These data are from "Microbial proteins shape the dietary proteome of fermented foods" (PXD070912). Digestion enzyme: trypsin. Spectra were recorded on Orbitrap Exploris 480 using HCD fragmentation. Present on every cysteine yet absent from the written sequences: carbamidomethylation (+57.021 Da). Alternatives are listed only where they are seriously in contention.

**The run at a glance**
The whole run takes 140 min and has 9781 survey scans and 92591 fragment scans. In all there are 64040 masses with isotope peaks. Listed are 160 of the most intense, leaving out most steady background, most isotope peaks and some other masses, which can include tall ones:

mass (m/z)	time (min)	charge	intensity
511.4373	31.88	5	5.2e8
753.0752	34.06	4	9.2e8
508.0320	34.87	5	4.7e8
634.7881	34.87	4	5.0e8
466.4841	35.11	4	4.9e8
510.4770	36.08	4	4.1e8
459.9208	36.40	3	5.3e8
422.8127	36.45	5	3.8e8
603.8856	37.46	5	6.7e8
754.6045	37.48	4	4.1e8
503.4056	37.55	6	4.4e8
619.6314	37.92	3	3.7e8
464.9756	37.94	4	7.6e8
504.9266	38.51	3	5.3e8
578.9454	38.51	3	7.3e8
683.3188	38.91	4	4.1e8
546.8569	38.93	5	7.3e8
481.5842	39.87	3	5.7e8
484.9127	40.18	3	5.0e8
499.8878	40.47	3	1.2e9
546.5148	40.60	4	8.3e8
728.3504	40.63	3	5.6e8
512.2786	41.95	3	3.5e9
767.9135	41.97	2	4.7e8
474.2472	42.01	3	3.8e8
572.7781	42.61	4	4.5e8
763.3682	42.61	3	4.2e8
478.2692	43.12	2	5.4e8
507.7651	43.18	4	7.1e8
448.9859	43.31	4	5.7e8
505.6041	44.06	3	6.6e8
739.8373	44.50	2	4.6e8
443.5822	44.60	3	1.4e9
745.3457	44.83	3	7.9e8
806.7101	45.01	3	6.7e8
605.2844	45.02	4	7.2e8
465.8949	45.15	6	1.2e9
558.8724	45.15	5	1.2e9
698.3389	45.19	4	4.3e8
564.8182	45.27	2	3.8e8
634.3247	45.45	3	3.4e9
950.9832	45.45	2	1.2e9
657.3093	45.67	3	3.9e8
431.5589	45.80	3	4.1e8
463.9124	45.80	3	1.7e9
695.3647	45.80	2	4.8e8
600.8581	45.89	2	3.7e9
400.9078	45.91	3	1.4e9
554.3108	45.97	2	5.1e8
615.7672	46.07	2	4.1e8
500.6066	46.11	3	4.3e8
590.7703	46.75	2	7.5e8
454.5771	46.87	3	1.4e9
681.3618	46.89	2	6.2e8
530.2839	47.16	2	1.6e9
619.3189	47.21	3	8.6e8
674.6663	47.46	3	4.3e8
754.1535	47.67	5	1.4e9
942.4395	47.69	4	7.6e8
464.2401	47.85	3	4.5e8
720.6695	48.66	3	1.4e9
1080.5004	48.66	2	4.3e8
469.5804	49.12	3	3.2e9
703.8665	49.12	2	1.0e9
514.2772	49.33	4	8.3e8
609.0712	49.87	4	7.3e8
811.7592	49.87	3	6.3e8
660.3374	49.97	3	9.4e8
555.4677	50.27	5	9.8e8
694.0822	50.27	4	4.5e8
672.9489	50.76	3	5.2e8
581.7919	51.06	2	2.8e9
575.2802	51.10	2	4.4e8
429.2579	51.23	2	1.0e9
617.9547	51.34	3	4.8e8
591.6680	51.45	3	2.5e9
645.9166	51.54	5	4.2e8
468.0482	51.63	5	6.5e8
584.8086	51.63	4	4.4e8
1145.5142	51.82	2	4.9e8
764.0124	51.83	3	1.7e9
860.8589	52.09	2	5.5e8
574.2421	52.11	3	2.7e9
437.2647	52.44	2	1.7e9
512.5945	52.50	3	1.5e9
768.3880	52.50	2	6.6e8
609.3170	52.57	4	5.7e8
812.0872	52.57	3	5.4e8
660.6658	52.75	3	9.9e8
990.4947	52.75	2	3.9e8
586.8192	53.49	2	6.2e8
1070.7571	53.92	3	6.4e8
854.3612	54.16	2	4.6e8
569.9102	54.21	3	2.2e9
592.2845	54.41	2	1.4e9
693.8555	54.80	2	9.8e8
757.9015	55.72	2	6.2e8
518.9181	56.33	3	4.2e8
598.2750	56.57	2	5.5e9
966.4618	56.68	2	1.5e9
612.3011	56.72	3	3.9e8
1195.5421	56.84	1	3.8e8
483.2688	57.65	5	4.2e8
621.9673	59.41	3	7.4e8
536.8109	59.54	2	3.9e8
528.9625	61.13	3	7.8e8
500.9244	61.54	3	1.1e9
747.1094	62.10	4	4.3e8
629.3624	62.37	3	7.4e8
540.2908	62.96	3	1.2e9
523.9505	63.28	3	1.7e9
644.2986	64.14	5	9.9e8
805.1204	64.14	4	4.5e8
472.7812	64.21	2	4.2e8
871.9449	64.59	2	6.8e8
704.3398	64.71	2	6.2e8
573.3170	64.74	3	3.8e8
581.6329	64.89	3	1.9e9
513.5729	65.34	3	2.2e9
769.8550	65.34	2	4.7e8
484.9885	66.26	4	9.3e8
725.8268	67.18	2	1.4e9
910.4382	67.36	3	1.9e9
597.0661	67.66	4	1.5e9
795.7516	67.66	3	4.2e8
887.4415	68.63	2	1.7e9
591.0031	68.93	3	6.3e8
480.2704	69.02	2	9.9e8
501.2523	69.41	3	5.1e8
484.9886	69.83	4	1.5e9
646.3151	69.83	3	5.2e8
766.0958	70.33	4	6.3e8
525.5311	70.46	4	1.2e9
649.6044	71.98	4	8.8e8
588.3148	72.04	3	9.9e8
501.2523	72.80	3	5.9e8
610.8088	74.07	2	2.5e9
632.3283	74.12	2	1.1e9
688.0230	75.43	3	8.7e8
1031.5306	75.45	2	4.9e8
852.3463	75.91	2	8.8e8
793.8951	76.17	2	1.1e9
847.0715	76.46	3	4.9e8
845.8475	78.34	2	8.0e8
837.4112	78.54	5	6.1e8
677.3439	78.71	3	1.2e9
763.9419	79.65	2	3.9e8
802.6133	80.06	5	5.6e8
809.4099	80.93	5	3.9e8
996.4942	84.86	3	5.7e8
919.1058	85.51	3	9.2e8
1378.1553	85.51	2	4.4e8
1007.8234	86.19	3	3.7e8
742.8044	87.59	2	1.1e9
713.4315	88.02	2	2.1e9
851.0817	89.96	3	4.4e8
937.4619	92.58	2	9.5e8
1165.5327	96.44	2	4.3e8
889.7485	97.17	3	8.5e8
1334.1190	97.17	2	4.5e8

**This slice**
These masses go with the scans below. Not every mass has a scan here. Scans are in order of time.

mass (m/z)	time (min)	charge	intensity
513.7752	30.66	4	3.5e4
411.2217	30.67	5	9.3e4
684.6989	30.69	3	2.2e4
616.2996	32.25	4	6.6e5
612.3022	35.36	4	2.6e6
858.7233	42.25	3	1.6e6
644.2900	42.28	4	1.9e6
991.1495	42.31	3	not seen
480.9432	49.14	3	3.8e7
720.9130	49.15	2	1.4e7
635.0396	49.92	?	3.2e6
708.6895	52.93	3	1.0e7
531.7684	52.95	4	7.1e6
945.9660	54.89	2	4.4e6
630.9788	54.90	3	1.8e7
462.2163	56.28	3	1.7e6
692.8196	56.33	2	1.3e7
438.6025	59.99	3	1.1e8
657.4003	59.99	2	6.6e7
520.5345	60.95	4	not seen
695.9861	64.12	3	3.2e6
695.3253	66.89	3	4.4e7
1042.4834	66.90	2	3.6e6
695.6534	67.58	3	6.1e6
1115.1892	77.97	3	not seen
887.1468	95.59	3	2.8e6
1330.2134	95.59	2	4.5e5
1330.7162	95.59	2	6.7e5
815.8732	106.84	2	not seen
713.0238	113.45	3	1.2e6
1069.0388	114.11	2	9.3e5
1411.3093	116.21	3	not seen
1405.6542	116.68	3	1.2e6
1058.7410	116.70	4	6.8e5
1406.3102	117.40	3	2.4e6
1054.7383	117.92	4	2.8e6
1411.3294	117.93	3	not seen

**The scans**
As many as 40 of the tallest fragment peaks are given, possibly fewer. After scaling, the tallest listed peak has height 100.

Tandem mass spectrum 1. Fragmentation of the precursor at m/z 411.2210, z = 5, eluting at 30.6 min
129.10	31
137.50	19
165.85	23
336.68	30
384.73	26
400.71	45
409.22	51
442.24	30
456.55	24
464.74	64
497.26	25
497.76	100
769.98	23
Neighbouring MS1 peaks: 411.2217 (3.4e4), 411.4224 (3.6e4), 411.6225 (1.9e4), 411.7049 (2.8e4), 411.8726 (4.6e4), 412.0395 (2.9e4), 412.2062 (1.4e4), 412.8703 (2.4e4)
Possible peptides:
* RGSRSQQQLQDSHQKIR (confidence 90%)
Interpreted peaks: 336.68: b6^2; 384.73: y6^2; 400.71: b7^2; 442.24: y7^2; 464.74: b8^2; 497.26: y8-H2O^2; 497.76: y8-NH3^2

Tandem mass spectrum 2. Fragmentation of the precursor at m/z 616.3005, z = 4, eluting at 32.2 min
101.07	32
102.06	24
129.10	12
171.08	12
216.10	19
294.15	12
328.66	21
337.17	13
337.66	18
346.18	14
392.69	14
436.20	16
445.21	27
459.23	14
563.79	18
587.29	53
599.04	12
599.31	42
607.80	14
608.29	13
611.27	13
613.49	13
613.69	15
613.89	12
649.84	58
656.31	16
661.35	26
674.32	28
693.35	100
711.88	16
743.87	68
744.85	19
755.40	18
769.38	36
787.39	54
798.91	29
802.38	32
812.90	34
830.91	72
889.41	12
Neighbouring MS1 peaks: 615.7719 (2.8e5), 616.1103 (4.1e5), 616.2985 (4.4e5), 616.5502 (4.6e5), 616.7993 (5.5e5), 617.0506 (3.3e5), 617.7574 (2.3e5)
Possible peptides:
* ARGSSQSQSSTSTATRPGPAGM[Oxidation]APR (confidence 90%)
Interpreted peaks: 101.07: imm Q; 216.10: internal SQ; 294.15: b6^2; 328.66: b7-H2O^2; 337.66: b7^2; 392.69: b8-H2O^2; 436.20: b9-H2O^2; 445.21: b9^2; 459.23: b5; 563.79: y11^2; 587.29: b6; 599.31: y12^2; 649.84: y13^2; 656.31: b7-H2O; 661.35: y14-CH4SO^2; 674.32: b7; 693.35: y14^2; 743.87: y15^2; 755.40: y16-CH4SO^2; 787.39: y16^2; 798.91: y17-CH4SO^2; 802.38: b8; 830.91: y17^2; 889.41: b9

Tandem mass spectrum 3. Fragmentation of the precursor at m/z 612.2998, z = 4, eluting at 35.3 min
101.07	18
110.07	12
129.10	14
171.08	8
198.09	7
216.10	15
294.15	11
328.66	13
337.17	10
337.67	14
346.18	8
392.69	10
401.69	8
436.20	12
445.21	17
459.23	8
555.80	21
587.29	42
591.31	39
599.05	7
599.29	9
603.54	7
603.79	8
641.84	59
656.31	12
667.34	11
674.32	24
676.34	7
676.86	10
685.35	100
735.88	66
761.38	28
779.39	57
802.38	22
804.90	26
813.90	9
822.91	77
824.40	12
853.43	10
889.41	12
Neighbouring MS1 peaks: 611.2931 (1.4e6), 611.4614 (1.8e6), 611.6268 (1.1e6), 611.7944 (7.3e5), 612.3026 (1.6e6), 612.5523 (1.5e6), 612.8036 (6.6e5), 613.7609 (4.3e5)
Relative to scan 2, this peptide measures about 16.00 Da lighter. Recurring here: that scan's b5, b6, b6^2, b7, b7^2, b8, b9 and b9^2. Shifted by that mass, divided by the ion's charge: scan 2's y11^2 to 555.80, y12^2 to 591.31, y13^2 to 641.84, y14^2 to 685.35, y15^2 to 735.88.
Possible peptides:
* ARGSSQSQSSTSTATRPGPAGMAPR (confidence 90%)
Interpreted peaks: 101.07: imm Q; 198.09: internal SQ-H2O; 216.10: internal SQ; 294.15: b6^2; 328.66: b7-H2O^2; 337.67: b7^2; 392.69: b8-H2O^2; 401.69: b8^2; 436.20: b9-H2O^2; 445.21: b9^2; 459.23: b5; 555.80: y11^2; 587.29: b6; 591.31: y12^2; 641.84: y13^2; 656.31: b7-H2O; 674.32: b7; 685.35: y14^2; 735.88: y15^2; 779.39: y16^2; 802.38: b8; 813.90: y17-H2O^2; 822.91: y17^2; 853.43: y9; 889.41: b9

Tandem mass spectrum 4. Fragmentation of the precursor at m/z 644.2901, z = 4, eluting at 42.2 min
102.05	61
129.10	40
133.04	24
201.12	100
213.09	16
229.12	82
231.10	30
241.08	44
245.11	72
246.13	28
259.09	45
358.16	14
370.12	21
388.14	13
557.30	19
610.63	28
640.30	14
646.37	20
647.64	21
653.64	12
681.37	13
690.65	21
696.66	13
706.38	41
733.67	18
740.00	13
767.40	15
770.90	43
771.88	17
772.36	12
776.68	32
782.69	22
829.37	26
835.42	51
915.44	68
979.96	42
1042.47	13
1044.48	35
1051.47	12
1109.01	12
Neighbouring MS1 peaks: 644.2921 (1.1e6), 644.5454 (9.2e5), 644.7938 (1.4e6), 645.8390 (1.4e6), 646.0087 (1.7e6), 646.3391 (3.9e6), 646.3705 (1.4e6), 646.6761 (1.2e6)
Possible peptides:
* VEEEEECEEGQIPRPRPQHPE (confidence 99%)
Interpreted peaks: 102.05: imm E; 133.04: imm C(cam); 201.12: a2; 229.12: b2; 231.10: internal EE-CO; 241.08: internal EE-H2O; 245.11: y2; 259.09: internal EE; 358.16: b3; 370.12: internal EEE-H2O; 388.14: internal EEE; 557.30: y9^2; 610.63: y15^3; 653.64: y16^3; 696.66: y17^3; 706.38: y12^2; 770.90: y13^2; 782.69: y19^3; 835.42: y14^2; 915.44: y15^2; 979.96: y16^2; 1044.48: y17^2; 1109.01: y18^2

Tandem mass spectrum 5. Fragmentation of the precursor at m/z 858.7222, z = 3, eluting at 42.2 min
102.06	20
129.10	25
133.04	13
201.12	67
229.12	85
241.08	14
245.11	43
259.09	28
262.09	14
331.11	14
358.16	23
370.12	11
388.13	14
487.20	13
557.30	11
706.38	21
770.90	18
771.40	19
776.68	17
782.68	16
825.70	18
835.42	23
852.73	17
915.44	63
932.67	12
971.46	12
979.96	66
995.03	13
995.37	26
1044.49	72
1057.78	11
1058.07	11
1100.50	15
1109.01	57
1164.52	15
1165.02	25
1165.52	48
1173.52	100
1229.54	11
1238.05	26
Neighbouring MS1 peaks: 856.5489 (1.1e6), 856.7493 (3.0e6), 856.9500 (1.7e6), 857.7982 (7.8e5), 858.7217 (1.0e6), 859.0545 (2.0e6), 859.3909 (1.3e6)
Same neutral mass as scan 4, in a different charge state and at about the same time. Shared peaks include scan 4's y12^2, y13^2, y14^2, y15^2, y16^2, y17^2, y18^2 and y19^3.
Possible peptides:
* VEEEEECEEGQIPRPRPQHPE (confidence 99%)
Interpreted peaks: 102.06: imm E; 133.04: imm C(cam); 201.12: a2; 229.12: b2; 241.08: internal EE-H2O; 245.11: y2; 259.09: internal EE; 358.16: b3; 370.12: internal EEE-H2O; 388.13: internal EEE; 487.20: b4; 557.30: y9^2; 706.38: y12^2; 770.90: y13^2; 771.40: y13^2 iso1; 782.68: y19^3; 825.70: y20^3; 835.42: y14^2; 915.44: y15^2; 979.96: y16^2; 1044.49: y17^2; 1100.50: y18-NH3^2; 1109.01: y18^2; 1164.52: y19-H2O^2; 1165.02: y19-NH3^2; 1165.52: b19^2; 1173.52: y19^2; 1229.54: y20-NH3^2; 1238.05: y20^2

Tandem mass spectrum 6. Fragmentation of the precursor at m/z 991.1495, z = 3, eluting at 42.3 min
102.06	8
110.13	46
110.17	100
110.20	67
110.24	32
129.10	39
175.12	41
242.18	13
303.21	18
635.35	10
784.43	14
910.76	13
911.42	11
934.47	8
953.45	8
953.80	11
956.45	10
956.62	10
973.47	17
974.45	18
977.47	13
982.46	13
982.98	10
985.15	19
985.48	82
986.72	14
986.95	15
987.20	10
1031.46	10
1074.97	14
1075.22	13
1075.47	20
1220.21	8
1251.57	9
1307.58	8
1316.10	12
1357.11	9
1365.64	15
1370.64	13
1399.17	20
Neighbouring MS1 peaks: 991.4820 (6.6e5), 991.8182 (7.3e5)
Possible peptides:
* LKVEEEEECEEGQIPRPRPQHPER (confidence 90%)
Interpreted peaks: 102.06: imm E; 175.12: y1; 242.18: b2; 635.35: y10^2; 784.43: y13^2; 953.45: y23^3; 985.15: precursor-H2O^3; 985.48: precursor-NH3^3; 1251.57: y20^2; 1307.58: y21-NH3^2; 1316.10: y21^2; 1357.11: y22-NH3^2; 1365.64: y22^2; 1399.17: b23^2

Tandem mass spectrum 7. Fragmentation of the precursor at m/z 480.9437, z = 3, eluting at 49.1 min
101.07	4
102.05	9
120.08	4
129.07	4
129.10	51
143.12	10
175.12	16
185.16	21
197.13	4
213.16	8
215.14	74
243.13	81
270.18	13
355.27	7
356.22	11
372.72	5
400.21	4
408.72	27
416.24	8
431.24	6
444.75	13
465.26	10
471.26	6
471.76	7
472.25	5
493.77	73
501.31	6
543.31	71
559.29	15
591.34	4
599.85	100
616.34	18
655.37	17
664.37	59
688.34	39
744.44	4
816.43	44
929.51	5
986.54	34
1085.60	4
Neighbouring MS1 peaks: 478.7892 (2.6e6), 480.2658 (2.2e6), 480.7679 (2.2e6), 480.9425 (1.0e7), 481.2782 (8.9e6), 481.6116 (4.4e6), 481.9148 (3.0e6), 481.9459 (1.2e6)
Possible peptides:
* IELVGIKEQQQR (confidence 99%)
Interpreted peaks: 101.07: imm Q; 102.05: imm E; 175.12: y1; 185.16: internal LV-CO; 213.16: internal LV; 215.14: a2; 243.13: b2; 270.18: internal LVG; 356.22: b3; 400.21: y6-NH3^2; 408.72: y6^2; 431.24: y3; 465.26: y7^2; 493.77: y8^2; 543.31: y9^2; 559.29: y4; 591.34: y10-NH3^2; 599.85: y10^2; 655.37: y11-H2O^2; 664.37: y11^2; 688.34: y5; 816.43: y6; 929.51: y7; 986.54: y8; 1085.60: y9

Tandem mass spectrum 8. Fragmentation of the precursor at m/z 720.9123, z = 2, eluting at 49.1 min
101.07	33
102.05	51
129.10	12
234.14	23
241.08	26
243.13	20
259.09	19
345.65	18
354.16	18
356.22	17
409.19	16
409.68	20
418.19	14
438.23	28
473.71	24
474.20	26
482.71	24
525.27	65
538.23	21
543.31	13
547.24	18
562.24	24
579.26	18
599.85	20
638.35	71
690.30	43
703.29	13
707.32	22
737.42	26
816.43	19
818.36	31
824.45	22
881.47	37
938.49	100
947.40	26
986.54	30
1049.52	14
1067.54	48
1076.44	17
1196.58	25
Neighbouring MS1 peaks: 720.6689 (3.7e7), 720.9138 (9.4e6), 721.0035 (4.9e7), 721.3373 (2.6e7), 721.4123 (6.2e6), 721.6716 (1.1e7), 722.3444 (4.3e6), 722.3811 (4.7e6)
The same neutral mass as scan 7, at another charge and at about the same time. Shared peaks include scan 7's b2, b3, y6, y8, y9^2 and y10^2.
Possible peptides:
* IELVGIKEQQQR (confidence 75%)
* something unlisted (confidence 25%)
Interpreted peaks: 101.07: imm Q; 102.05: imm E; 243.13: b2; 356.22: b3; 543.31: y9^2; 599.85: y10^2; 816.43: y6; 986.54: y8

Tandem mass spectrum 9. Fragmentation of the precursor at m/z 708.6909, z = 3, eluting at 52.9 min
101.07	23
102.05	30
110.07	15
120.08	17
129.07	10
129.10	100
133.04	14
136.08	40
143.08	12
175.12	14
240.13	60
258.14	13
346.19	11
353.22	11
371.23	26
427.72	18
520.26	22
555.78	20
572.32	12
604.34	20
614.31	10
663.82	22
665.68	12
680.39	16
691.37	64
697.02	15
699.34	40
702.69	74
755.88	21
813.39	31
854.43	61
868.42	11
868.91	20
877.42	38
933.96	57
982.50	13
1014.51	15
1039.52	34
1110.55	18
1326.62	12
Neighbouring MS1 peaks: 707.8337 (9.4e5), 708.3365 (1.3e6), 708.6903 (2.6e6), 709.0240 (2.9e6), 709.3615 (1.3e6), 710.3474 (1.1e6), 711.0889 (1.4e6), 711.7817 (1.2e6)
Possible peptides:
* EKLQDIASEAGQYSTEKAR (confidence 99%)
Interpreted peaks: 101.07: imm Q; 102.05: a1; 129.07: internal AG; 136.08: imm Y; 175.12: y1; 240.13: b2-H2O; 258.14: b2; 346.19: y6^2; 353.22: b3-H2O; 371.23: b3; 427.72: y7^2; 520.26: y9^2; 555.78: y10^2; 604.34: y5; 614.31: b5; 663.82: y12^2; 665.68: y18^3; 691.37: y6; 699.34: y13^2; 702.69: precursor-H2O^3; 755.88: y14^2; 813.39: y15^2; 854.43: y7; 868.42: y16-H2O^2; 868.91: y16-NH3^2; 877.42: y16^2; 933.96: y17^2; 982.50: y8; 1014.51: b9; 1039.52: y9; 1110.55: y10; 1326.62: y12

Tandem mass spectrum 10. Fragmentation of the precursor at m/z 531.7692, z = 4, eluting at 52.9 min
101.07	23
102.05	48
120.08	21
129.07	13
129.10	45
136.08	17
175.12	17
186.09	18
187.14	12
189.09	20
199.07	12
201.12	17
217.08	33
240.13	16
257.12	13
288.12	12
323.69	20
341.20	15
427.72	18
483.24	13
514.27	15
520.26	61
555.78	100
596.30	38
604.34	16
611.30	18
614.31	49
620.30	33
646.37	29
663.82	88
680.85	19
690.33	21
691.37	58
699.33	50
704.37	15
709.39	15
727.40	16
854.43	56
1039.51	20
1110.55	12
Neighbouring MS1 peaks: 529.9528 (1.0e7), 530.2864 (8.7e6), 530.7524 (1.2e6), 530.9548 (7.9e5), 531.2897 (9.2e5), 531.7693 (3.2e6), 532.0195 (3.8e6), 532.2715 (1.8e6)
The same neutral mass as scan 9, in a different charge state and at about the same time. The peaks in common include that scan's y7, y7^2, y9, y9^2, y10, y10^2, y12^2 and y13^2.
Possible peptides:
* EKLQDIASEAGQYSTEKAR (confidence 99%)
Interpreted peaks: 101.07: imm Q; 102.05: a1; 129.07: internal AG; 136.08: imm Y; 175.12: y1; 186.09: internal GQ; 189.09: internal ST; 199.07: internal SE-H2O; 217.08: internal SE; 240.13: b2-H2O; 257.12: internal AGQ; 288.12: internal ASE; 427.72: y7^2; 483.24: y8-NH3^2; 520.26: y9^2; 555.78: y10^2; 596.30: b5-H2O; 604.34: y5; 611.30: y11-H2O^2; 614.31: b5; 620.30: y11^2; 663.82: y12^2; 690.33: y13-H2O^2; 691.37: y6; 699.33: y13^2; 709.39: b6-H2O; 727.40: b6; 854.43: y7; 1039.51: y9; 1110.55: y10

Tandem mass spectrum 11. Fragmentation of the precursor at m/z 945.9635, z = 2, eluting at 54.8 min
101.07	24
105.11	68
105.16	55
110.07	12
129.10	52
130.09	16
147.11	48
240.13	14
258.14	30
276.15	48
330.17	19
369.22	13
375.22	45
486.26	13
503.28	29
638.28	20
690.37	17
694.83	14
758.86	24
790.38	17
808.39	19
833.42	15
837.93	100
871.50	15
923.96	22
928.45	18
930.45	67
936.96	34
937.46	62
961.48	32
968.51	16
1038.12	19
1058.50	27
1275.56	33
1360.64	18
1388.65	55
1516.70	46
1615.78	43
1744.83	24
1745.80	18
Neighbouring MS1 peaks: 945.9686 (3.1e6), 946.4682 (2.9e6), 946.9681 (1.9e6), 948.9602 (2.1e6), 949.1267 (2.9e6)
Possible peptides:
* TDLLSREDQGCIQVEK (confidence 99%)
Interpreted peaks: 101.07: imm Q; 129.10: y1-H2O; 130.09: y1-NH3; 147.11: y1; 258.14: y2-H2O; 276.15: y2; 330.17: b3; 375.22: y3; 486.26: y4-NH3; 503.28: y4; 638.28: b11^2; 694.83: b12^2; 758.86: b13^2; 808.39: b14^2; 833.42: y7; 837.93: y14^2; 930.45: b8; 936.96: precursor-H2O^2; 937.46: precursor-NH3^2; 961.48: y8; 1058.50: b9; 1275.56: b11; 1360.64: a12; 1388.65: b12; 1516.70: b13; 1615.78: b14; 1744.83: b15

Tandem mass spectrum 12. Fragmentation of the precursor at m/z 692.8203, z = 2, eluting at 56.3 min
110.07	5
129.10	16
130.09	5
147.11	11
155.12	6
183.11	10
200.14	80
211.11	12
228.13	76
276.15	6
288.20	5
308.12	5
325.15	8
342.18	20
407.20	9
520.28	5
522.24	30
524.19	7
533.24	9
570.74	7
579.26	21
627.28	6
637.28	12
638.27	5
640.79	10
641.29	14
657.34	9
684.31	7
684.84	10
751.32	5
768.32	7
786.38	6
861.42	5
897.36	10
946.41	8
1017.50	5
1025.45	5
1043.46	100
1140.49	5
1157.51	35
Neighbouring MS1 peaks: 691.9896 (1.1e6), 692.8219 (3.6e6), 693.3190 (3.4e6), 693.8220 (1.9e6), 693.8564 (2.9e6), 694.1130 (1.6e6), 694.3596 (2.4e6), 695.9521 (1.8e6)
Possible peptides:
* NLNPCEHIMEK (confidence 99%)
Interpreted peaks: 110.07: imm H; 129.10: y1-H2O; 130.09: y1-NH3; 147.11: y1; 200.14: a2; 211.11: b2-NH3; 228.13: b2; 276.15: y2; 325.15: b3-NH3; 342.18: b3; 407.20: y3; 520.28: y4; 522.24: y8^2; 524.19: internal PCEH; 570.74: y9-NH3^2; 579.26: y9^2; 627.28: y10-NH3^2; 637.28: internal PCEHI; 657.34: y5; 684.31: precursor-NH3^2; 768.32: internal PCEHIM; 786.38: y6; 946.41: y7; 1025.45: y8-H2O; 1043.46: y8; 1140.49: y9-NH3; 1157.51: y9

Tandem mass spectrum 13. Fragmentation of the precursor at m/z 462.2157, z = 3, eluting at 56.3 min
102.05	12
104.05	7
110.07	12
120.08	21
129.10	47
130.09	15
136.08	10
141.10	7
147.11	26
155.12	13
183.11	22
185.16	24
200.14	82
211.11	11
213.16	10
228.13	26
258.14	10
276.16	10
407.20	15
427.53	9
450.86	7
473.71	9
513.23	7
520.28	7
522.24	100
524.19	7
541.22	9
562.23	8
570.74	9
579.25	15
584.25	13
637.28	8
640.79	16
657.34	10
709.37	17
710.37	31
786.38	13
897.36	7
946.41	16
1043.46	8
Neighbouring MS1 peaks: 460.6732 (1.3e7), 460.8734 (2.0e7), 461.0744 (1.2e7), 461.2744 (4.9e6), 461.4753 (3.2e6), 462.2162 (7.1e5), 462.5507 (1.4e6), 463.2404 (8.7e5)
The same neutral mass as scan 12, in a different charge state and at about the same time. The peaks in common include that scan's y3, y4, y5, y6, y7, y8, y8^2 and y9^2.
Possible peptides:
* NLNPCEHIMEK (confidence 99%)
Interpreted peaks: 102.05: imm E; 104.05: imm M; 110.07: imm H; 129.10: y1-H2O; 130.09: y1-NH3; 147.11: y1; 200.14: a2; 211.11: b2-NH3; 228.13: b2; 258.14: y2-H2O; 276.16: y2; 407.20: y3; 473.71: y7^2; 513.23: y8-H2O^2; 520.28: y4; 522.24: y8^2; 524.19: internal PCEH; 570.74: y9-NH3^2; 579.25: y9^2; 637.28: internal PCEHI; 657.34: y5; 786.38: y6; 946.41: y7; 1043.46: y8

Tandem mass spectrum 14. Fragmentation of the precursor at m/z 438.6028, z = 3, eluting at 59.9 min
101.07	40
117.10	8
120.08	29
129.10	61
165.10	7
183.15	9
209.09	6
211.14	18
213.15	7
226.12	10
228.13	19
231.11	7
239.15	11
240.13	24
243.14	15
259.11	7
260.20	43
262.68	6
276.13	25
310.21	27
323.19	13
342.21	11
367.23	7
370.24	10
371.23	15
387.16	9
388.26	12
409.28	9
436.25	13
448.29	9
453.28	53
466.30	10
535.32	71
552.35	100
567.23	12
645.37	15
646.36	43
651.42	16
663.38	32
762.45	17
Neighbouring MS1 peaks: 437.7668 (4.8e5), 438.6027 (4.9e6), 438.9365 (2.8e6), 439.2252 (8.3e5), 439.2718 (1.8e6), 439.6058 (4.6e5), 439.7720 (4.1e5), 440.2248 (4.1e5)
Possible peptides:
* NKPLVVQFQKL (confidence 99%)
Interpreted peaks: 101.07: imm Q; 120.08: imm F; 183.15: internal PL-CO; 211.14: internal PL; 226.12: b2-NH3; 228.13: internal VQ; 243.14: b2; 260.20: y2; 276.13: internal QF; 310.21: internal PLV; 370.24: y3-H2O; 371.23: y3-NH3; 388.26: y3; 409.28: internal PLVV; 436.25: b4-NH3; 453.28: b4; 535.32: y4; 552.35: b5; 646.36: y5-NH3; 651.42: b6; 663.38: y5; 762.45: y6

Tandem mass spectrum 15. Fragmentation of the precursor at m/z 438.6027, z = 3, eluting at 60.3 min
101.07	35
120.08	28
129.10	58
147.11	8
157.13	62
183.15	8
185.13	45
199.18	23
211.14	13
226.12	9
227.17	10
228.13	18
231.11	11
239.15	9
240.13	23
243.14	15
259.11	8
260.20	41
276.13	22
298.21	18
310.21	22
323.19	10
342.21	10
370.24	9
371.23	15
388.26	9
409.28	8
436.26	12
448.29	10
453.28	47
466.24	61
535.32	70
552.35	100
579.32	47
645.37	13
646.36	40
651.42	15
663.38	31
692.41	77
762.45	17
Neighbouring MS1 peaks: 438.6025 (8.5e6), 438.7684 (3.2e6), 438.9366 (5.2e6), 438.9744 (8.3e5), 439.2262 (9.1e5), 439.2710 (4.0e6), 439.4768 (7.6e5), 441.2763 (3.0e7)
The same precursor as scan 14 and at about the same time. Shared peaks include that scan's b4, b5, b6, y2, y3, y4, y5 and y6.
Possible peptides:
* NKPLVVQFQKL (confidence 99%)
Interpreted peaks: 101.07: imm Q; 120.08: imm F; 183.15: internal PL-CO; 211.14: internal PL; 226.12: b2-NH3; 228.13: internal VQ; 243.14: b2; 260.20: y2; 276.13: internal QF; 310.21: internal PLV; 370.24: y3-H2O; 371.23: y3-NH3; 388.26: y3; 409.28: internal PLVV; 436.26: b4-NH3; 453.28: b4; 535.32: y4; 552.35: b5; 646.36: y5-NH3; 651.42: b6; 663.38: y5; 762.45: y6

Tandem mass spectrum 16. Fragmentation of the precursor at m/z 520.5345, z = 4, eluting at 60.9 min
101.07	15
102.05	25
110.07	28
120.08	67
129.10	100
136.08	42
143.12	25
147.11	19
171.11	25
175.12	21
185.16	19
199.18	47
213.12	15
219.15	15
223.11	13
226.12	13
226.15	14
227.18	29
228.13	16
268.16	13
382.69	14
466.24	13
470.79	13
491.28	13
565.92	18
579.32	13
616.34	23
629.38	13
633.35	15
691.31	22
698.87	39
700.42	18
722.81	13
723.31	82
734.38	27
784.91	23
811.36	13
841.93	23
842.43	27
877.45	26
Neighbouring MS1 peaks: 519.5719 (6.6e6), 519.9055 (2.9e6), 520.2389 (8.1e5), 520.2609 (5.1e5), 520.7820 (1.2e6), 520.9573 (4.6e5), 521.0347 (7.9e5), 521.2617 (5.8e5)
Possible peptides:
* ILVANTAMDTDKVKIYGAR (confidence 99%)
Interpreted peaks: 136.08: imm Y; 175.12: y1; 199.18: a2; 227.18: b2; 466.24: y4; 633.35: y11^2; 698.87: y12^2; 734.38: y13^2; 784.91: y14^2; 841.93: y15^2; 842.43: y15^2 iso1; 877.45: y16^2

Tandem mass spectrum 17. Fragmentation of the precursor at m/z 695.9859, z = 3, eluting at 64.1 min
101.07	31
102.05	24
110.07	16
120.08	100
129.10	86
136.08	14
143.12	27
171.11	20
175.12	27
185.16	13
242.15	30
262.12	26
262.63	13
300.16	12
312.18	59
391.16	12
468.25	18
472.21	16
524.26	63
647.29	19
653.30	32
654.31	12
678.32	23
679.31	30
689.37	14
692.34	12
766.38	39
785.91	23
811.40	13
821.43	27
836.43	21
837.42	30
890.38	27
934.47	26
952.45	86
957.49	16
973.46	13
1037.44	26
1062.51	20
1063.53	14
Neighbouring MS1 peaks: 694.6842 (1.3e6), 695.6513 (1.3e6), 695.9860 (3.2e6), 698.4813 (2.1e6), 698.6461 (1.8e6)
Possible peptides:
* FNECQLNNLN[Deamidated]ALEPDHR via the M+1 peak (confidence 80%)
* something unlisted (confidence 20%)
Interpreted peaks: 101.07: imm Q; 102.05: imm E; 110.07: imm H; 120.08: imm F; 175.12: y1; 242.15: internal QL; 262.12: b2; 262.63: y4^2; 300.16: internal LN[Deamidated]A; 312.18: y2; 391.16: b3; 524.26: y4; 653.30: y5; 766.38: y6; 837.42: y7; 952.45: y8

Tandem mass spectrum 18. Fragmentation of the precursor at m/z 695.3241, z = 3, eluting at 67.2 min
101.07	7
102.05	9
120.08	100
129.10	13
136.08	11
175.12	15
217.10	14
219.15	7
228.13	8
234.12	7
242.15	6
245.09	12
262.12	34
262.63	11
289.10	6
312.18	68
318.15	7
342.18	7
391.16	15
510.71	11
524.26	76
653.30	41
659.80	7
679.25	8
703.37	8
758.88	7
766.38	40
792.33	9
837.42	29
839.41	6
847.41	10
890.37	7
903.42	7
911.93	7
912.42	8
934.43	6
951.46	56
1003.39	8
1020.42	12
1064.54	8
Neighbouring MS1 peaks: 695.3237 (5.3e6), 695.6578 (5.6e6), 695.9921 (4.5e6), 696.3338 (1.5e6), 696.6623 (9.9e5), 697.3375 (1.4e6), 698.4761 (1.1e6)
Possible peptides:
* FNECQLNNLNALEPDHR (confidence 99%)
Interpreted peaks: 101.07: imm Q; 102.05: imm E; 120.08: imm F; 175.12: y1; 228.13: internal LN; 234.12: a2; 242.15: internal QL; 245.09: b2-NH3; 262.12: b2; 262.63: y4^2; 289.10: internal CQ; 312.18: y2; 318.15: y5-H2O^2; 342.18: internal LNN; 391.16: b3; 524.26: y4; 653.30: y5; 679.25: b5; 703.37: y12^2; 758.88: y13-NH3^2; 766.38: y6; 792.33: b6; 837.42: y7; 847.41: y14^2; 903.42: y15-NH3^2; 911.93: y15^2; 912.42: y15^2 iso1; 934.43: y8-NH3; 951.46: y8; 1003.39: b8-NH3; 1020.42: b8; 1064.54: y9

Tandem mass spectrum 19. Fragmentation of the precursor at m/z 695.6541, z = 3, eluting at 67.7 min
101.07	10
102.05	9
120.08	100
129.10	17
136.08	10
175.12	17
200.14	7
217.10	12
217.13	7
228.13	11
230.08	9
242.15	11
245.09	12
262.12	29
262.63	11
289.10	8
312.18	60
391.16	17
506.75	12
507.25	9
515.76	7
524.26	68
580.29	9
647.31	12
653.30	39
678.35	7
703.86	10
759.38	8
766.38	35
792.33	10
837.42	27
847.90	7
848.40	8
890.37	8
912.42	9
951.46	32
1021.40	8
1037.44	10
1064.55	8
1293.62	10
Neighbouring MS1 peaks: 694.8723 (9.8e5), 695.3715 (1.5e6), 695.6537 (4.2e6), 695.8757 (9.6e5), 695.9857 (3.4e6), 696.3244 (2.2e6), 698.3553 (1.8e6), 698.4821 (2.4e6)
Compared with scan 18, the neutral mass is about 0.99 Da heavier. The peaks in common include that scan's y2, y4, y4^2, y5, y6, y7, y8 and y9. Shifted by that mass, divided by the ion's charge: that scan's b8 to 1021.40, y12^2 to 703.86, y14^2 to 847.90, y15^2 to 912.42.
Possible peptides:
* FNECQLNN[Deamidated]LNALEPDHR (confidence 55%)
* FNECQLN[Deamidated]NLNALEPDHR (confidence 40%)
Interpreted peaks, assuming the first: 101.07: imm Q; 102.05: imm E; 120.08: imm F; 175.12: y1; 200.14: internal LN-CO; 228.13: internal LN; 230.08: internal NN[Deamidated]; 242.15: internal QL; 245.09: b2-NH3; 262.12: b2; 262.63: y4^2; 289.10: internal CQ; 312.18: y2; 391.16: b3; 524.26: y4; 647.31: y11^2; 653.30: y5; 703.86: y12^2; 759.38: y13-NH3^2; 766.38: y6; 792.33: b6; 837.42: y7; 847.90: y14^2; 848.40: y14^2 iso1; 912.42: y15^2; 951.46: y8; 1021.40: b8; 1064.55: y9; 1293.62: y11

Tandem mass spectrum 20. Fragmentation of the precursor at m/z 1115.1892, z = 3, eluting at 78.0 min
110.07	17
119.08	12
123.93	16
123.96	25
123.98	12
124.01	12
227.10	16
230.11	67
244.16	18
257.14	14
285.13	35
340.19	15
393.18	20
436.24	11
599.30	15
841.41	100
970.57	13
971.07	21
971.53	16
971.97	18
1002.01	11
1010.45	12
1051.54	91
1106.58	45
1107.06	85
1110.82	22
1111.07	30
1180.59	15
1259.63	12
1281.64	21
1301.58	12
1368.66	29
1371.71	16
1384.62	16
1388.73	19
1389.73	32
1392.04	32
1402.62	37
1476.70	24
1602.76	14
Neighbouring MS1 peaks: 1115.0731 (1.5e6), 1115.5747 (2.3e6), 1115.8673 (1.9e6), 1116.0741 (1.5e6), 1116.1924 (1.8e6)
Possible peptides:
* TQYPSSGSHDQLTPELSFSTEPNLQYTSTK (confidence 90%)
Interpreted peaks: 110.07: imm H; 230.11: b2; 340.19: internal PEL; 393.18: b3; 436.24: y4; 599.30: y5; 1051.54: y9; 1180.59: y10; 1281.64: y11; 1301.58: b12; 1368.66: y12; 1384.62: b13-H2O; 1402.62: b13; 1602.76: y14

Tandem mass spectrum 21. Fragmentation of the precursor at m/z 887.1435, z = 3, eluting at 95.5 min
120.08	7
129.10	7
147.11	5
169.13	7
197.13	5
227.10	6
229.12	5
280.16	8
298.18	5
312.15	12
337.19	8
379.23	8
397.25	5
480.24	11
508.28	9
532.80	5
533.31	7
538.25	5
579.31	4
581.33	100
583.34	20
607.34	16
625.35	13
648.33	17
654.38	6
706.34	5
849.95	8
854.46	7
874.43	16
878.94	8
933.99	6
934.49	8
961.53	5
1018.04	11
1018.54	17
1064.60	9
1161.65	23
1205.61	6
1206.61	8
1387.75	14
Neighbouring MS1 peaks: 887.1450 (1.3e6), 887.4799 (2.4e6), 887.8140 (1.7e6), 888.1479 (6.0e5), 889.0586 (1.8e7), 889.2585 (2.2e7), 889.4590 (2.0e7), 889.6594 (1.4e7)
Possible peptides:
* VEPVTVPAPAPVDPEPPLAEAPPLEK (confidence 90%)
Interpreted peaks: 129.10: y1-H2O; 147.11: y1; 169.13: internal PV-CO; 197.13: internal PV; 227.10: internal EP; 229.12: b2; 298.18: a3; 312.15: internal PVD; 337.19: internal PAPA; 379.23: internal PPLA; 480.24: internal PAPVD; 508.28: b5-H2O; 532.80: y10^2; 533.31: internal PAPAPV; 538.25: internal PVDPE; 579.31: internal PPLAEA; 581.33: y11^2; 583.34: y5; 607.34: b6-H2O; 625.35: b6; 654.38: y6; 849.95: y16^2; 854.46: y8; 933.99: y18^2; 934.49: y18^2 iso1; 961.53: b10; 1018.04: y20^2; 1018.54: y20^2 iso1; 1064.60: y10; 1161.65: y11; 1387.75: y13

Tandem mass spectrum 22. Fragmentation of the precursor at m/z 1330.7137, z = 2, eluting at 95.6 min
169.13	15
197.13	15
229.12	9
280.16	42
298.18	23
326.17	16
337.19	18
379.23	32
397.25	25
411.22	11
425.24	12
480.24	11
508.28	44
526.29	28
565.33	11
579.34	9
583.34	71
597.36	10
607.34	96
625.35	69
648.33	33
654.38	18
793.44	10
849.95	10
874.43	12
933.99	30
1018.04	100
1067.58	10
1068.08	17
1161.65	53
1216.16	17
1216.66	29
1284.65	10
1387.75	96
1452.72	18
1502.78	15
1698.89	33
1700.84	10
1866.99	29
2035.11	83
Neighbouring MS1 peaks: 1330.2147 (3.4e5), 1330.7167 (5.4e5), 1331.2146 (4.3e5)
Possible peptides:
* VEPVTVPAPAPVDPEPPLAEAPPLEK via the M+1 peak (confidence 90%)
Interpreted peaks: 169.13: internal PV-CO; 197.13: internal PV; 229.12: b2; 298.18: a3; 326.17: b3; 337.19: internal PAPA; 379.23: internal PPLA; 397.25: a4; 411.22: internal PLAE; 425.24: b4; 480.24: internal PAPVD; 508.28: b5-H2O; 526.29: b5; 565.33: y5-H2O; 583.34: y5; 597.36: a6; 607.34: b6-H2O; 625.35: b6; 654.38: y6; 793.44: b8; 849.95: y16^2; 933.99: y18^2; 1018.04: y20^2; 1067.58: y21^2; 1068.08: y21^2 iso1; 1161.65: y11; 1216.16: y24^2; 1216.66: y24^2 iso1; 1387.75: y13; 1502.78: y14; 1698.89: y16; 1866.99: y18

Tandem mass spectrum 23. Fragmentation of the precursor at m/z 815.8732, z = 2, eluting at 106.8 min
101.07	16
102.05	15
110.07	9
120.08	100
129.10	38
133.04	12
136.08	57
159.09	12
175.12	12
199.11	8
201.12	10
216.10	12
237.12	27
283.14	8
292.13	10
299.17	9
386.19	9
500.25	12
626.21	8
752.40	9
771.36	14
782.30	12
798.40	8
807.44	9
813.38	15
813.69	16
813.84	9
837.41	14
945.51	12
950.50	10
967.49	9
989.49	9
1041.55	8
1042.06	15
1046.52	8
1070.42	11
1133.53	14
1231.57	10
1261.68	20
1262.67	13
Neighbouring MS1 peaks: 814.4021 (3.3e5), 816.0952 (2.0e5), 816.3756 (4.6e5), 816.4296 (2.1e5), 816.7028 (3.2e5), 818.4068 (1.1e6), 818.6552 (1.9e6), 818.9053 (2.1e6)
Possible peptides:
* NTGNLLGVCGMNYFA (confidence 65%)
* something unlisted (confidence 35%)
Interpreted peaks: 120.08: imm F; 133.04: imm C(cam); 136.08: imm Y; 216.10: b2; 237.12: y2; 500.25: b5; 752.40: b8-NH3; 1231.57: b12

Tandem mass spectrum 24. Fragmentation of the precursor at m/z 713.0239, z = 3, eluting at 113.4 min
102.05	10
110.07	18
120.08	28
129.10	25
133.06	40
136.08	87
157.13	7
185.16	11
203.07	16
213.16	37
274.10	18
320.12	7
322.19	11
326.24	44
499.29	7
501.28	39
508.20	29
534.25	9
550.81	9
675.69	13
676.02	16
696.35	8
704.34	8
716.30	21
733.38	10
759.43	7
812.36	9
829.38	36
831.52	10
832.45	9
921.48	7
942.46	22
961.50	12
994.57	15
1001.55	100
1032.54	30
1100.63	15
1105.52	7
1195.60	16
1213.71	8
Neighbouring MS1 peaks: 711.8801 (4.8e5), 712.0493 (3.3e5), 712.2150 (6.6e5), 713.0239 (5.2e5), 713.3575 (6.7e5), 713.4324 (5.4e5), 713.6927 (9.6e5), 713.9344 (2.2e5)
Possible peptides:
* SDALFKAVEAYLLAHPDYN (confidence 99%)
Interpreted peaks: 102.05: imm E; 110.07: imm H; 120.08: imm F; 133.06: y1; 136.08: imm Y; 203.07: b2; 274.10: b3; 322.19: internal LAH; 508.20: y4; 534.25: b5; 716.30: y6; 733.38: b7; 812.36: y7-NH3; 829.38: y7; 832.45: b8; 921.48: b17^2; 942.46: y8; 961.50: b9; 1032.54: b10; 1105.52: y9; 1195.60: b11

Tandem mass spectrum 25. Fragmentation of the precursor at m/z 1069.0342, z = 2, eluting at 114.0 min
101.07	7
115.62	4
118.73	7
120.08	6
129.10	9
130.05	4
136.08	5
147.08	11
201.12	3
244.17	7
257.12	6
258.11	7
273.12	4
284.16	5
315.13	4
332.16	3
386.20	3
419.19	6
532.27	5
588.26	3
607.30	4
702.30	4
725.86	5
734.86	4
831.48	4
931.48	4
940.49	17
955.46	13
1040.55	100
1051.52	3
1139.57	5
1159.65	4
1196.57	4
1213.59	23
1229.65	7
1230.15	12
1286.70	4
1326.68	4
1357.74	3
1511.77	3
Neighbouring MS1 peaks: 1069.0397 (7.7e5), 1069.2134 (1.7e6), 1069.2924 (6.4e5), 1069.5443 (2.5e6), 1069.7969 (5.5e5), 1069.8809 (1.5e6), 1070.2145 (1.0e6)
Possible peptides:
* SDALFKAVEAYLLAHPDYN (confidence 60%)
* EKSEVVTTLEPPRDHM[Oxidation]PR (confidence 10%)
* something unlisted (confidence 30%)
Interpreted peaks, assuming the first: 120.08: imm F; 136.08: imm Y

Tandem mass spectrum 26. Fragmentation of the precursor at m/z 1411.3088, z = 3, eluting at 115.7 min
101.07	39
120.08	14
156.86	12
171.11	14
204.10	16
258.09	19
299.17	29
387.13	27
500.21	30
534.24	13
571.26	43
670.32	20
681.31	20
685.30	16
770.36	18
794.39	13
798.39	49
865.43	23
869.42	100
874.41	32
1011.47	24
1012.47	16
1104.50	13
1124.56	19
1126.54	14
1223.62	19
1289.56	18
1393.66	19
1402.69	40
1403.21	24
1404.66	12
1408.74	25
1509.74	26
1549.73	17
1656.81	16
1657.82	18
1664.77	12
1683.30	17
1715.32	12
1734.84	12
Possible peptides:
* VAQPCEIAPCYLFLATCQDSSYFTGQVLHPNGGM[Oxidation]VVNA via the M+1 peak (confidence 45%)
* VAQPCEIAPCYLFLATCQ[Deamidated]DSSYFTGQVLHPNGGM[Oxidation]VVNA (confidence 40%)
* something unlisted (confidence 15%)
Interpreted peaks, assuming the first: 101.07: imm Q; 120.08: imm F; 171.11: b2; 204.10: y2; 258.09: internal PC; 299.17: b3; 387.13: internal PCE; 534.24: internal PCYL; 571.26: internal PCEIA; 681.31: internal PCYLF; 685.30: b6; 794.39: internal PCYLFL; 798.39: b7; 869.42: b8; 874.41: y9; 1011.47: y10; 1124.56: y11; 1223.62: y12; 1289.56: b11; 1509.74: y15; 1549.73: b13; 1656.81: y16; 1657.82: y16 iso1

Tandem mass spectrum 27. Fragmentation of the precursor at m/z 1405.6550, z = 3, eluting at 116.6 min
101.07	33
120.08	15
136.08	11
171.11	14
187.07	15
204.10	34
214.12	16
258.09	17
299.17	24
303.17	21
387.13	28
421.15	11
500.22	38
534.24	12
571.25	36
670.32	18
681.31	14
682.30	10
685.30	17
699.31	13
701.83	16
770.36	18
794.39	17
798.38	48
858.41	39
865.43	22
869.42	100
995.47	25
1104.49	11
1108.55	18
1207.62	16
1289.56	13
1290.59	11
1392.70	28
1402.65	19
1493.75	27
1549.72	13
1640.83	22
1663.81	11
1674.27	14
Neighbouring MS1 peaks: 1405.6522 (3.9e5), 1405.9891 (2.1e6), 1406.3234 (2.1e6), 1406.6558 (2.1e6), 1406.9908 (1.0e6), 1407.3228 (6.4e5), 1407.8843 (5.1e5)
Possible peptides:
* VAQPCEIAPCYLFLATCQDSSYFTGQVLHPNGGMVVNA (confidence 90%)
Interpreted peaks: 101.07: imm Q; 120.08: imm F; 136.08: imm Y; 171.11: b2; 187.07: y2-NH3; 204.10: y2; 214.12: internal VN; 258.09: internal PC; 299.17: b3; 303.17: y3; 387.13: internal PCE; 421.15: internal PCY; 500.22: internal PCEI; 534.24: internal PCYL; 571.25: internal PCEIA; 681.31: internal PCYLF; 685.30: b6; 794.39: internal PCYLFL; 798.38: b7; 858.41: y9; 869.42: b8; 995.47: y10; 1108.55: y11; 1207.62: y12; 1289.56: b11; 1392.70: y14; 1402.65: b12; 1493.75: y15; 1549.72: b13; 1640.83: y16

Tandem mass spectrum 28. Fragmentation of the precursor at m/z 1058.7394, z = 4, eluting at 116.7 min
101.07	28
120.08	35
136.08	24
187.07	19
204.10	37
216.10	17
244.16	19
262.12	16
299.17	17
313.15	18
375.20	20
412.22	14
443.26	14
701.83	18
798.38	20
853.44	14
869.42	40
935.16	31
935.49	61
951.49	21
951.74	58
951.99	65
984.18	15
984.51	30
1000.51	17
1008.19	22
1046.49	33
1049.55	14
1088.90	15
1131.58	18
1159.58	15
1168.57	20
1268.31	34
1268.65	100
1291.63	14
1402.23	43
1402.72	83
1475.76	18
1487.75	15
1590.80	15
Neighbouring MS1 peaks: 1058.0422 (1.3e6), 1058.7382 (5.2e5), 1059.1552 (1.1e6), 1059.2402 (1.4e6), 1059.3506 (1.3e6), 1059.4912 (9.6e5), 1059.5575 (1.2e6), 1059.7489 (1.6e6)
Possible peptides:
* VAQPCEIAPCYLFLATCQDSSYFTGQVLHPNGGM[Oxidation]VVNA via the M+1 peak (confidence 25%)
* VAQPCEIAPCYLFLATCQDSSYFTGQVLHPN[Deamidated]GGM[Oxidation]VVNA (confidence 20%)
* something unlisted (confidence 55%)
Interpreted peaks, assuming the first: 101.07: imm Q; 120.08: imm F; 136.08: imm Y; 187.07: y2-NH3; 204.10: y2; 299.17: b3; 798.38: b7; 869.42: b8; 1046.49: y20-NH3^2

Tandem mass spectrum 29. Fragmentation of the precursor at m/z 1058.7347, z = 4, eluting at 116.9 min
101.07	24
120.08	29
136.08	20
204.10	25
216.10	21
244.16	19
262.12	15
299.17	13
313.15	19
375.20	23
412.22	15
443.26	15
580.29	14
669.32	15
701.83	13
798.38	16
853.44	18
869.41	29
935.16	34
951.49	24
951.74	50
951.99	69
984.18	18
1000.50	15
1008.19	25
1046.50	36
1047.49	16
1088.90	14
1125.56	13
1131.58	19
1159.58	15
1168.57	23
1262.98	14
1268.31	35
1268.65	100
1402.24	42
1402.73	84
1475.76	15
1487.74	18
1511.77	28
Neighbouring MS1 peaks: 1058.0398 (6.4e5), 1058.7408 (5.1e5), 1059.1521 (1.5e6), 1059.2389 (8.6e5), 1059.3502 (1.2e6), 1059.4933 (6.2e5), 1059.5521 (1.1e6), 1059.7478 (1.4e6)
Possible peptides:
* VAQPCEIAPCYLFLATCQDSSYFTGQVLHPN[Deamidated]GGM[Oxidation]VVNA (confidence 35%)
* something unlisted (confidence 65%)
Interpreted peaks: 101.07: imm Q; 120.08: imm F; 136.08: imm Y; 204.10: y2; 299.17: b3; 798.38: b7; 869.41: b8

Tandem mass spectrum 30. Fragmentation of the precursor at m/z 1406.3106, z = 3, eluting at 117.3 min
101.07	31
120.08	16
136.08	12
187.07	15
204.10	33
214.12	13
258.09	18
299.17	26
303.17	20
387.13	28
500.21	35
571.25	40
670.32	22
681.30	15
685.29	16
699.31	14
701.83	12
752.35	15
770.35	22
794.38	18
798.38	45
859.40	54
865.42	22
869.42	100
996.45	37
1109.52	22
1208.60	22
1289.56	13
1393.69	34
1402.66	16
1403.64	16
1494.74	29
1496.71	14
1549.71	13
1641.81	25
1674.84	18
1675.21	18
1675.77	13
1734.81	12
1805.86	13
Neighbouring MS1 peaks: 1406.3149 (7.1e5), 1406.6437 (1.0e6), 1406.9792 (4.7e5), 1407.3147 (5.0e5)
Possible peptides:
* VAQPCEIAPCYLFLATCQDSSYFTGQVLHPN[Deamidated]GGMVVNA via the M+1 peak (confidence 70%)
* VAQPCEIAPCYLFLATCQ[Deamidated]DSSYFTGQVLHPN[Deamidated]GGMVVNA (confidence 10%)
* something unlisted (confidence 20%)
Interpreted peaks, assuming the first: 101.07: imm Q; 120.08: imm F; 136.08: imm Y; 187.07: y2-NH3; 204.10: y2; 214.12: internal VN; 258.09: internal PC; 299.17: b3; 303.17: y3; 387.13: internal PCE; 500.21: internal PCEI; 571.25: internal PCEIA; 681.30: internal PCYLF; 685.29: b6; 794.38: internal PCYLFL; 798.38: b7; 859.40: y9; 869.42: b8; 996.45: y10; 1109.52: y11; 1208.60: y12; 1289.56: b11; 1393.69: y14; 1402.66: b12; 1494.74: y15; 1549.71: b13; 1641.81: y16

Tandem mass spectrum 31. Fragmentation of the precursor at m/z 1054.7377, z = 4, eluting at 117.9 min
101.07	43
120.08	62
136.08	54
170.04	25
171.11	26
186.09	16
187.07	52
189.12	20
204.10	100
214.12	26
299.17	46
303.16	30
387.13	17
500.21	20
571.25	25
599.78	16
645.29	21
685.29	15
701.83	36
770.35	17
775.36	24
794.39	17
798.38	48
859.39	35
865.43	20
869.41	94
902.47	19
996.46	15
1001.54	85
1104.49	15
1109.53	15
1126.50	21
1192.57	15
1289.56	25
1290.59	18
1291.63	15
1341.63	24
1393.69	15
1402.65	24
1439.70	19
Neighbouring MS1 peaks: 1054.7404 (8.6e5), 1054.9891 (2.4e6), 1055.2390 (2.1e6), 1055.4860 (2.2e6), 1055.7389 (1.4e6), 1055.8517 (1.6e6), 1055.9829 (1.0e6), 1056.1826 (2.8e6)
Against scan 27, the neutral mass is about 0.98 Da heavier. Recurring here: scan 27's b3, b6, b7, b8, b11, b12, y2 and y3. Moved by the same mass: scan 27's y9 to 859.39, y10 to 996.46, y11 to 1109.53, y14 to 1393.69.
Possible peptides:
* VAQPCEIAPCYLFLATCQDSSYFTGQVLHPN[Deamidated]GGMVVNA (confidence 80%)
* something unlisted (confidence 20%)
Interpreted peaks: 101.07: imm Q; 120.08: imm F; 136.08: imm Y; 171.11: b2; 186.09: y2-H2O; 187.07: y2-NH3; 204.10: y2; 214.12: internal VN; 299.17: b3; 303.16: y3; 387.13: internal PCE; 500.21: internal PCEI; 571.25: internal PCEIA; 685.29: b6; 794.39: internal PCYLFL; 798.38: b7; 859.39: y9; 869.41: b8; 996.46: y10; 1109.53: y11; 1126.50: b10; 1289.56: b11; 1393.69: y14; 1402.65: b12

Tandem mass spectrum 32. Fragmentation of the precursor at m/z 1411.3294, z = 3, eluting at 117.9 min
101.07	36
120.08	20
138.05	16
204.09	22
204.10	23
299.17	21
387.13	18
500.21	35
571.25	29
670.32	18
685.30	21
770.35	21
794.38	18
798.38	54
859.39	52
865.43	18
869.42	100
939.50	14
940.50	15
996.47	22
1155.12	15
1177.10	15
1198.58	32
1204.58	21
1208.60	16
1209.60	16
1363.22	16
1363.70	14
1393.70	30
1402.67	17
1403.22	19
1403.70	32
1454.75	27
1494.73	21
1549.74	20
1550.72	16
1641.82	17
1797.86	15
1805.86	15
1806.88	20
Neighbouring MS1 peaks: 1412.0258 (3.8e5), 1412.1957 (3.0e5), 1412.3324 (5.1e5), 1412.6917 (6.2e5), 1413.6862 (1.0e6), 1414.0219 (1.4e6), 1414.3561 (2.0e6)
Possible peptides:
* VAQPCEIAPCYLFLATCQDSSYFTGQVLHPNGGM[Oxidation]VVNA via the M+1 peak (confidence 35%)
* VAQPCEIAPCYLFLATCQDSSYFTGQVLHPN[Deamidated]GGM[Oxidation]VVNA (confidence 15%)
* something unlisted (confidence 50%)
Interpreted peaks, assuming the first: 101.07: imm Q; 120.08: imm F; 204.10: y2; 299.17: b3; 387.13: internal PCE; 500.21: internal PCEI; 571.25: internal PCEIA; 685.30: b6; 798.38: b7; 869.42: b8

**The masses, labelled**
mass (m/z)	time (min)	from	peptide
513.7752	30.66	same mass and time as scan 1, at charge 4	RGSRSQQQLQDSHQKIR
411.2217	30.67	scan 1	RGSRSQQQLQDSHQKIR
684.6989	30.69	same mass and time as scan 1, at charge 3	RGSRSQQQLQDSHQKIR
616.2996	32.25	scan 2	ARGSSQSQSSTSTATRPGPAGM[Oxidation]APR
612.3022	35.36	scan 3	ARGSSQSQSSTSTATRPGPAGMAPR
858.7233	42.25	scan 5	VEEEEECEEGQIPRPRPQHPE
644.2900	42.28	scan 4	VEEEEECEEGQIPRPRPQHPE
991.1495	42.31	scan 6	LKVEEEEECEEGQIPRPRPQHPER
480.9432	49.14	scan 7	IELVGIKEQQQR
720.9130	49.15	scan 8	IELVGIKEQQQR (uncertain)
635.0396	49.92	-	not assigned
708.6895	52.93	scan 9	EKLQDIASEAGQYSTEKAR
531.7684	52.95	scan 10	EKLQDIASEAGQYSTEKAR
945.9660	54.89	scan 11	TDLLSREDQGCIQVEK
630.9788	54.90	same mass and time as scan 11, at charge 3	TDLLSREDQGCIQVEK
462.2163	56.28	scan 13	NLNPCEHIMEK
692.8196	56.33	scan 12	NLNPCEHIMEK
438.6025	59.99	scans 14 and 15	NKPLVVQFQKL
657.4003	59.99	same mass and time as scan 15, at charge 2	NKPLVVQFQKL
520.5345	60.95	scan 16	ILVANTAMDTDKVKIYGAR
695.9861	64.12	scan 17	FNECQLNNLN[Deamidated]ALEPDHR via the M+1 peak (uncertain)
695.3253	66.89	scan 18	FNECQLNNLNALEPDHR
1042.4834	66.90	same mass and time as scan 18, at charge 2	FNECQLNNLNALEPDHR
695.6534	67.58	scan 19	FNECQLNN[Deamidated]LNALEPDHR (site uncertain)
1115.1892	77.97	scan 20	TQYPSSGSHDQLTPELSFSTEPNLQYTSTK
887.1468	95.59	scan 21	VEPVTVPAPAPVDPEPPLAEAPPLEK
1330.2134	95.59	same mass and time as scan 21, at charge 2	VEPVTVPAPAPVDPEPPLAEAPPLEK
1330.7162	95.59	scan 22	VEPVTVPAPAPVDPEPPLAEAPPLEK via the M+1 peak
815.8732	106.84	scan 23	NTGNLLGVCGMNYFA (uncertain)
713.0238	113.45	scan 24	SDALFKAVEAYLLAHPDYN
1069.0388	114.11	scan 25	SDALFKAVEAYLLAHPDYN (uncertain)
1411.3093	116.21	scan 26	VAQPCEIAPCYLFLATCQDSSYFTGQVLHPNGGM[Oxidation]VVNA via the M+1 peak (uncertain)
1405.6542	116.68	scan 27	VAQPCEIAPCYLFLATCQDSSYFTGQVLHPNGGMVVNA
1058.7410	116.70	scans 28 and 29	VAQPCEIAPCYLFLATCQDSSYFTGQVLHPN[Deamidated]GGM[Oxidation]VVNA (only a guess)
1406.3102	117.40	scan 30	VAQPCEIAPCYLFLATCQDSSYFTGQVLHPN[Deamidated]GGMVVNA via the M+1 peak (uncertain)
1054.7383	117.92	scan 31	VAQPCEIAPCYLFLATCQDSSYFTGQVLHPN[Deamidated]GGMVVNA (uncertain)
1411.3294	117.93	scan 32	VAQPCEIAPCYLFLATCQDSSYFTGQVLHPNGGM[Oxidation]VVNA via the M+1 peak (only a guess)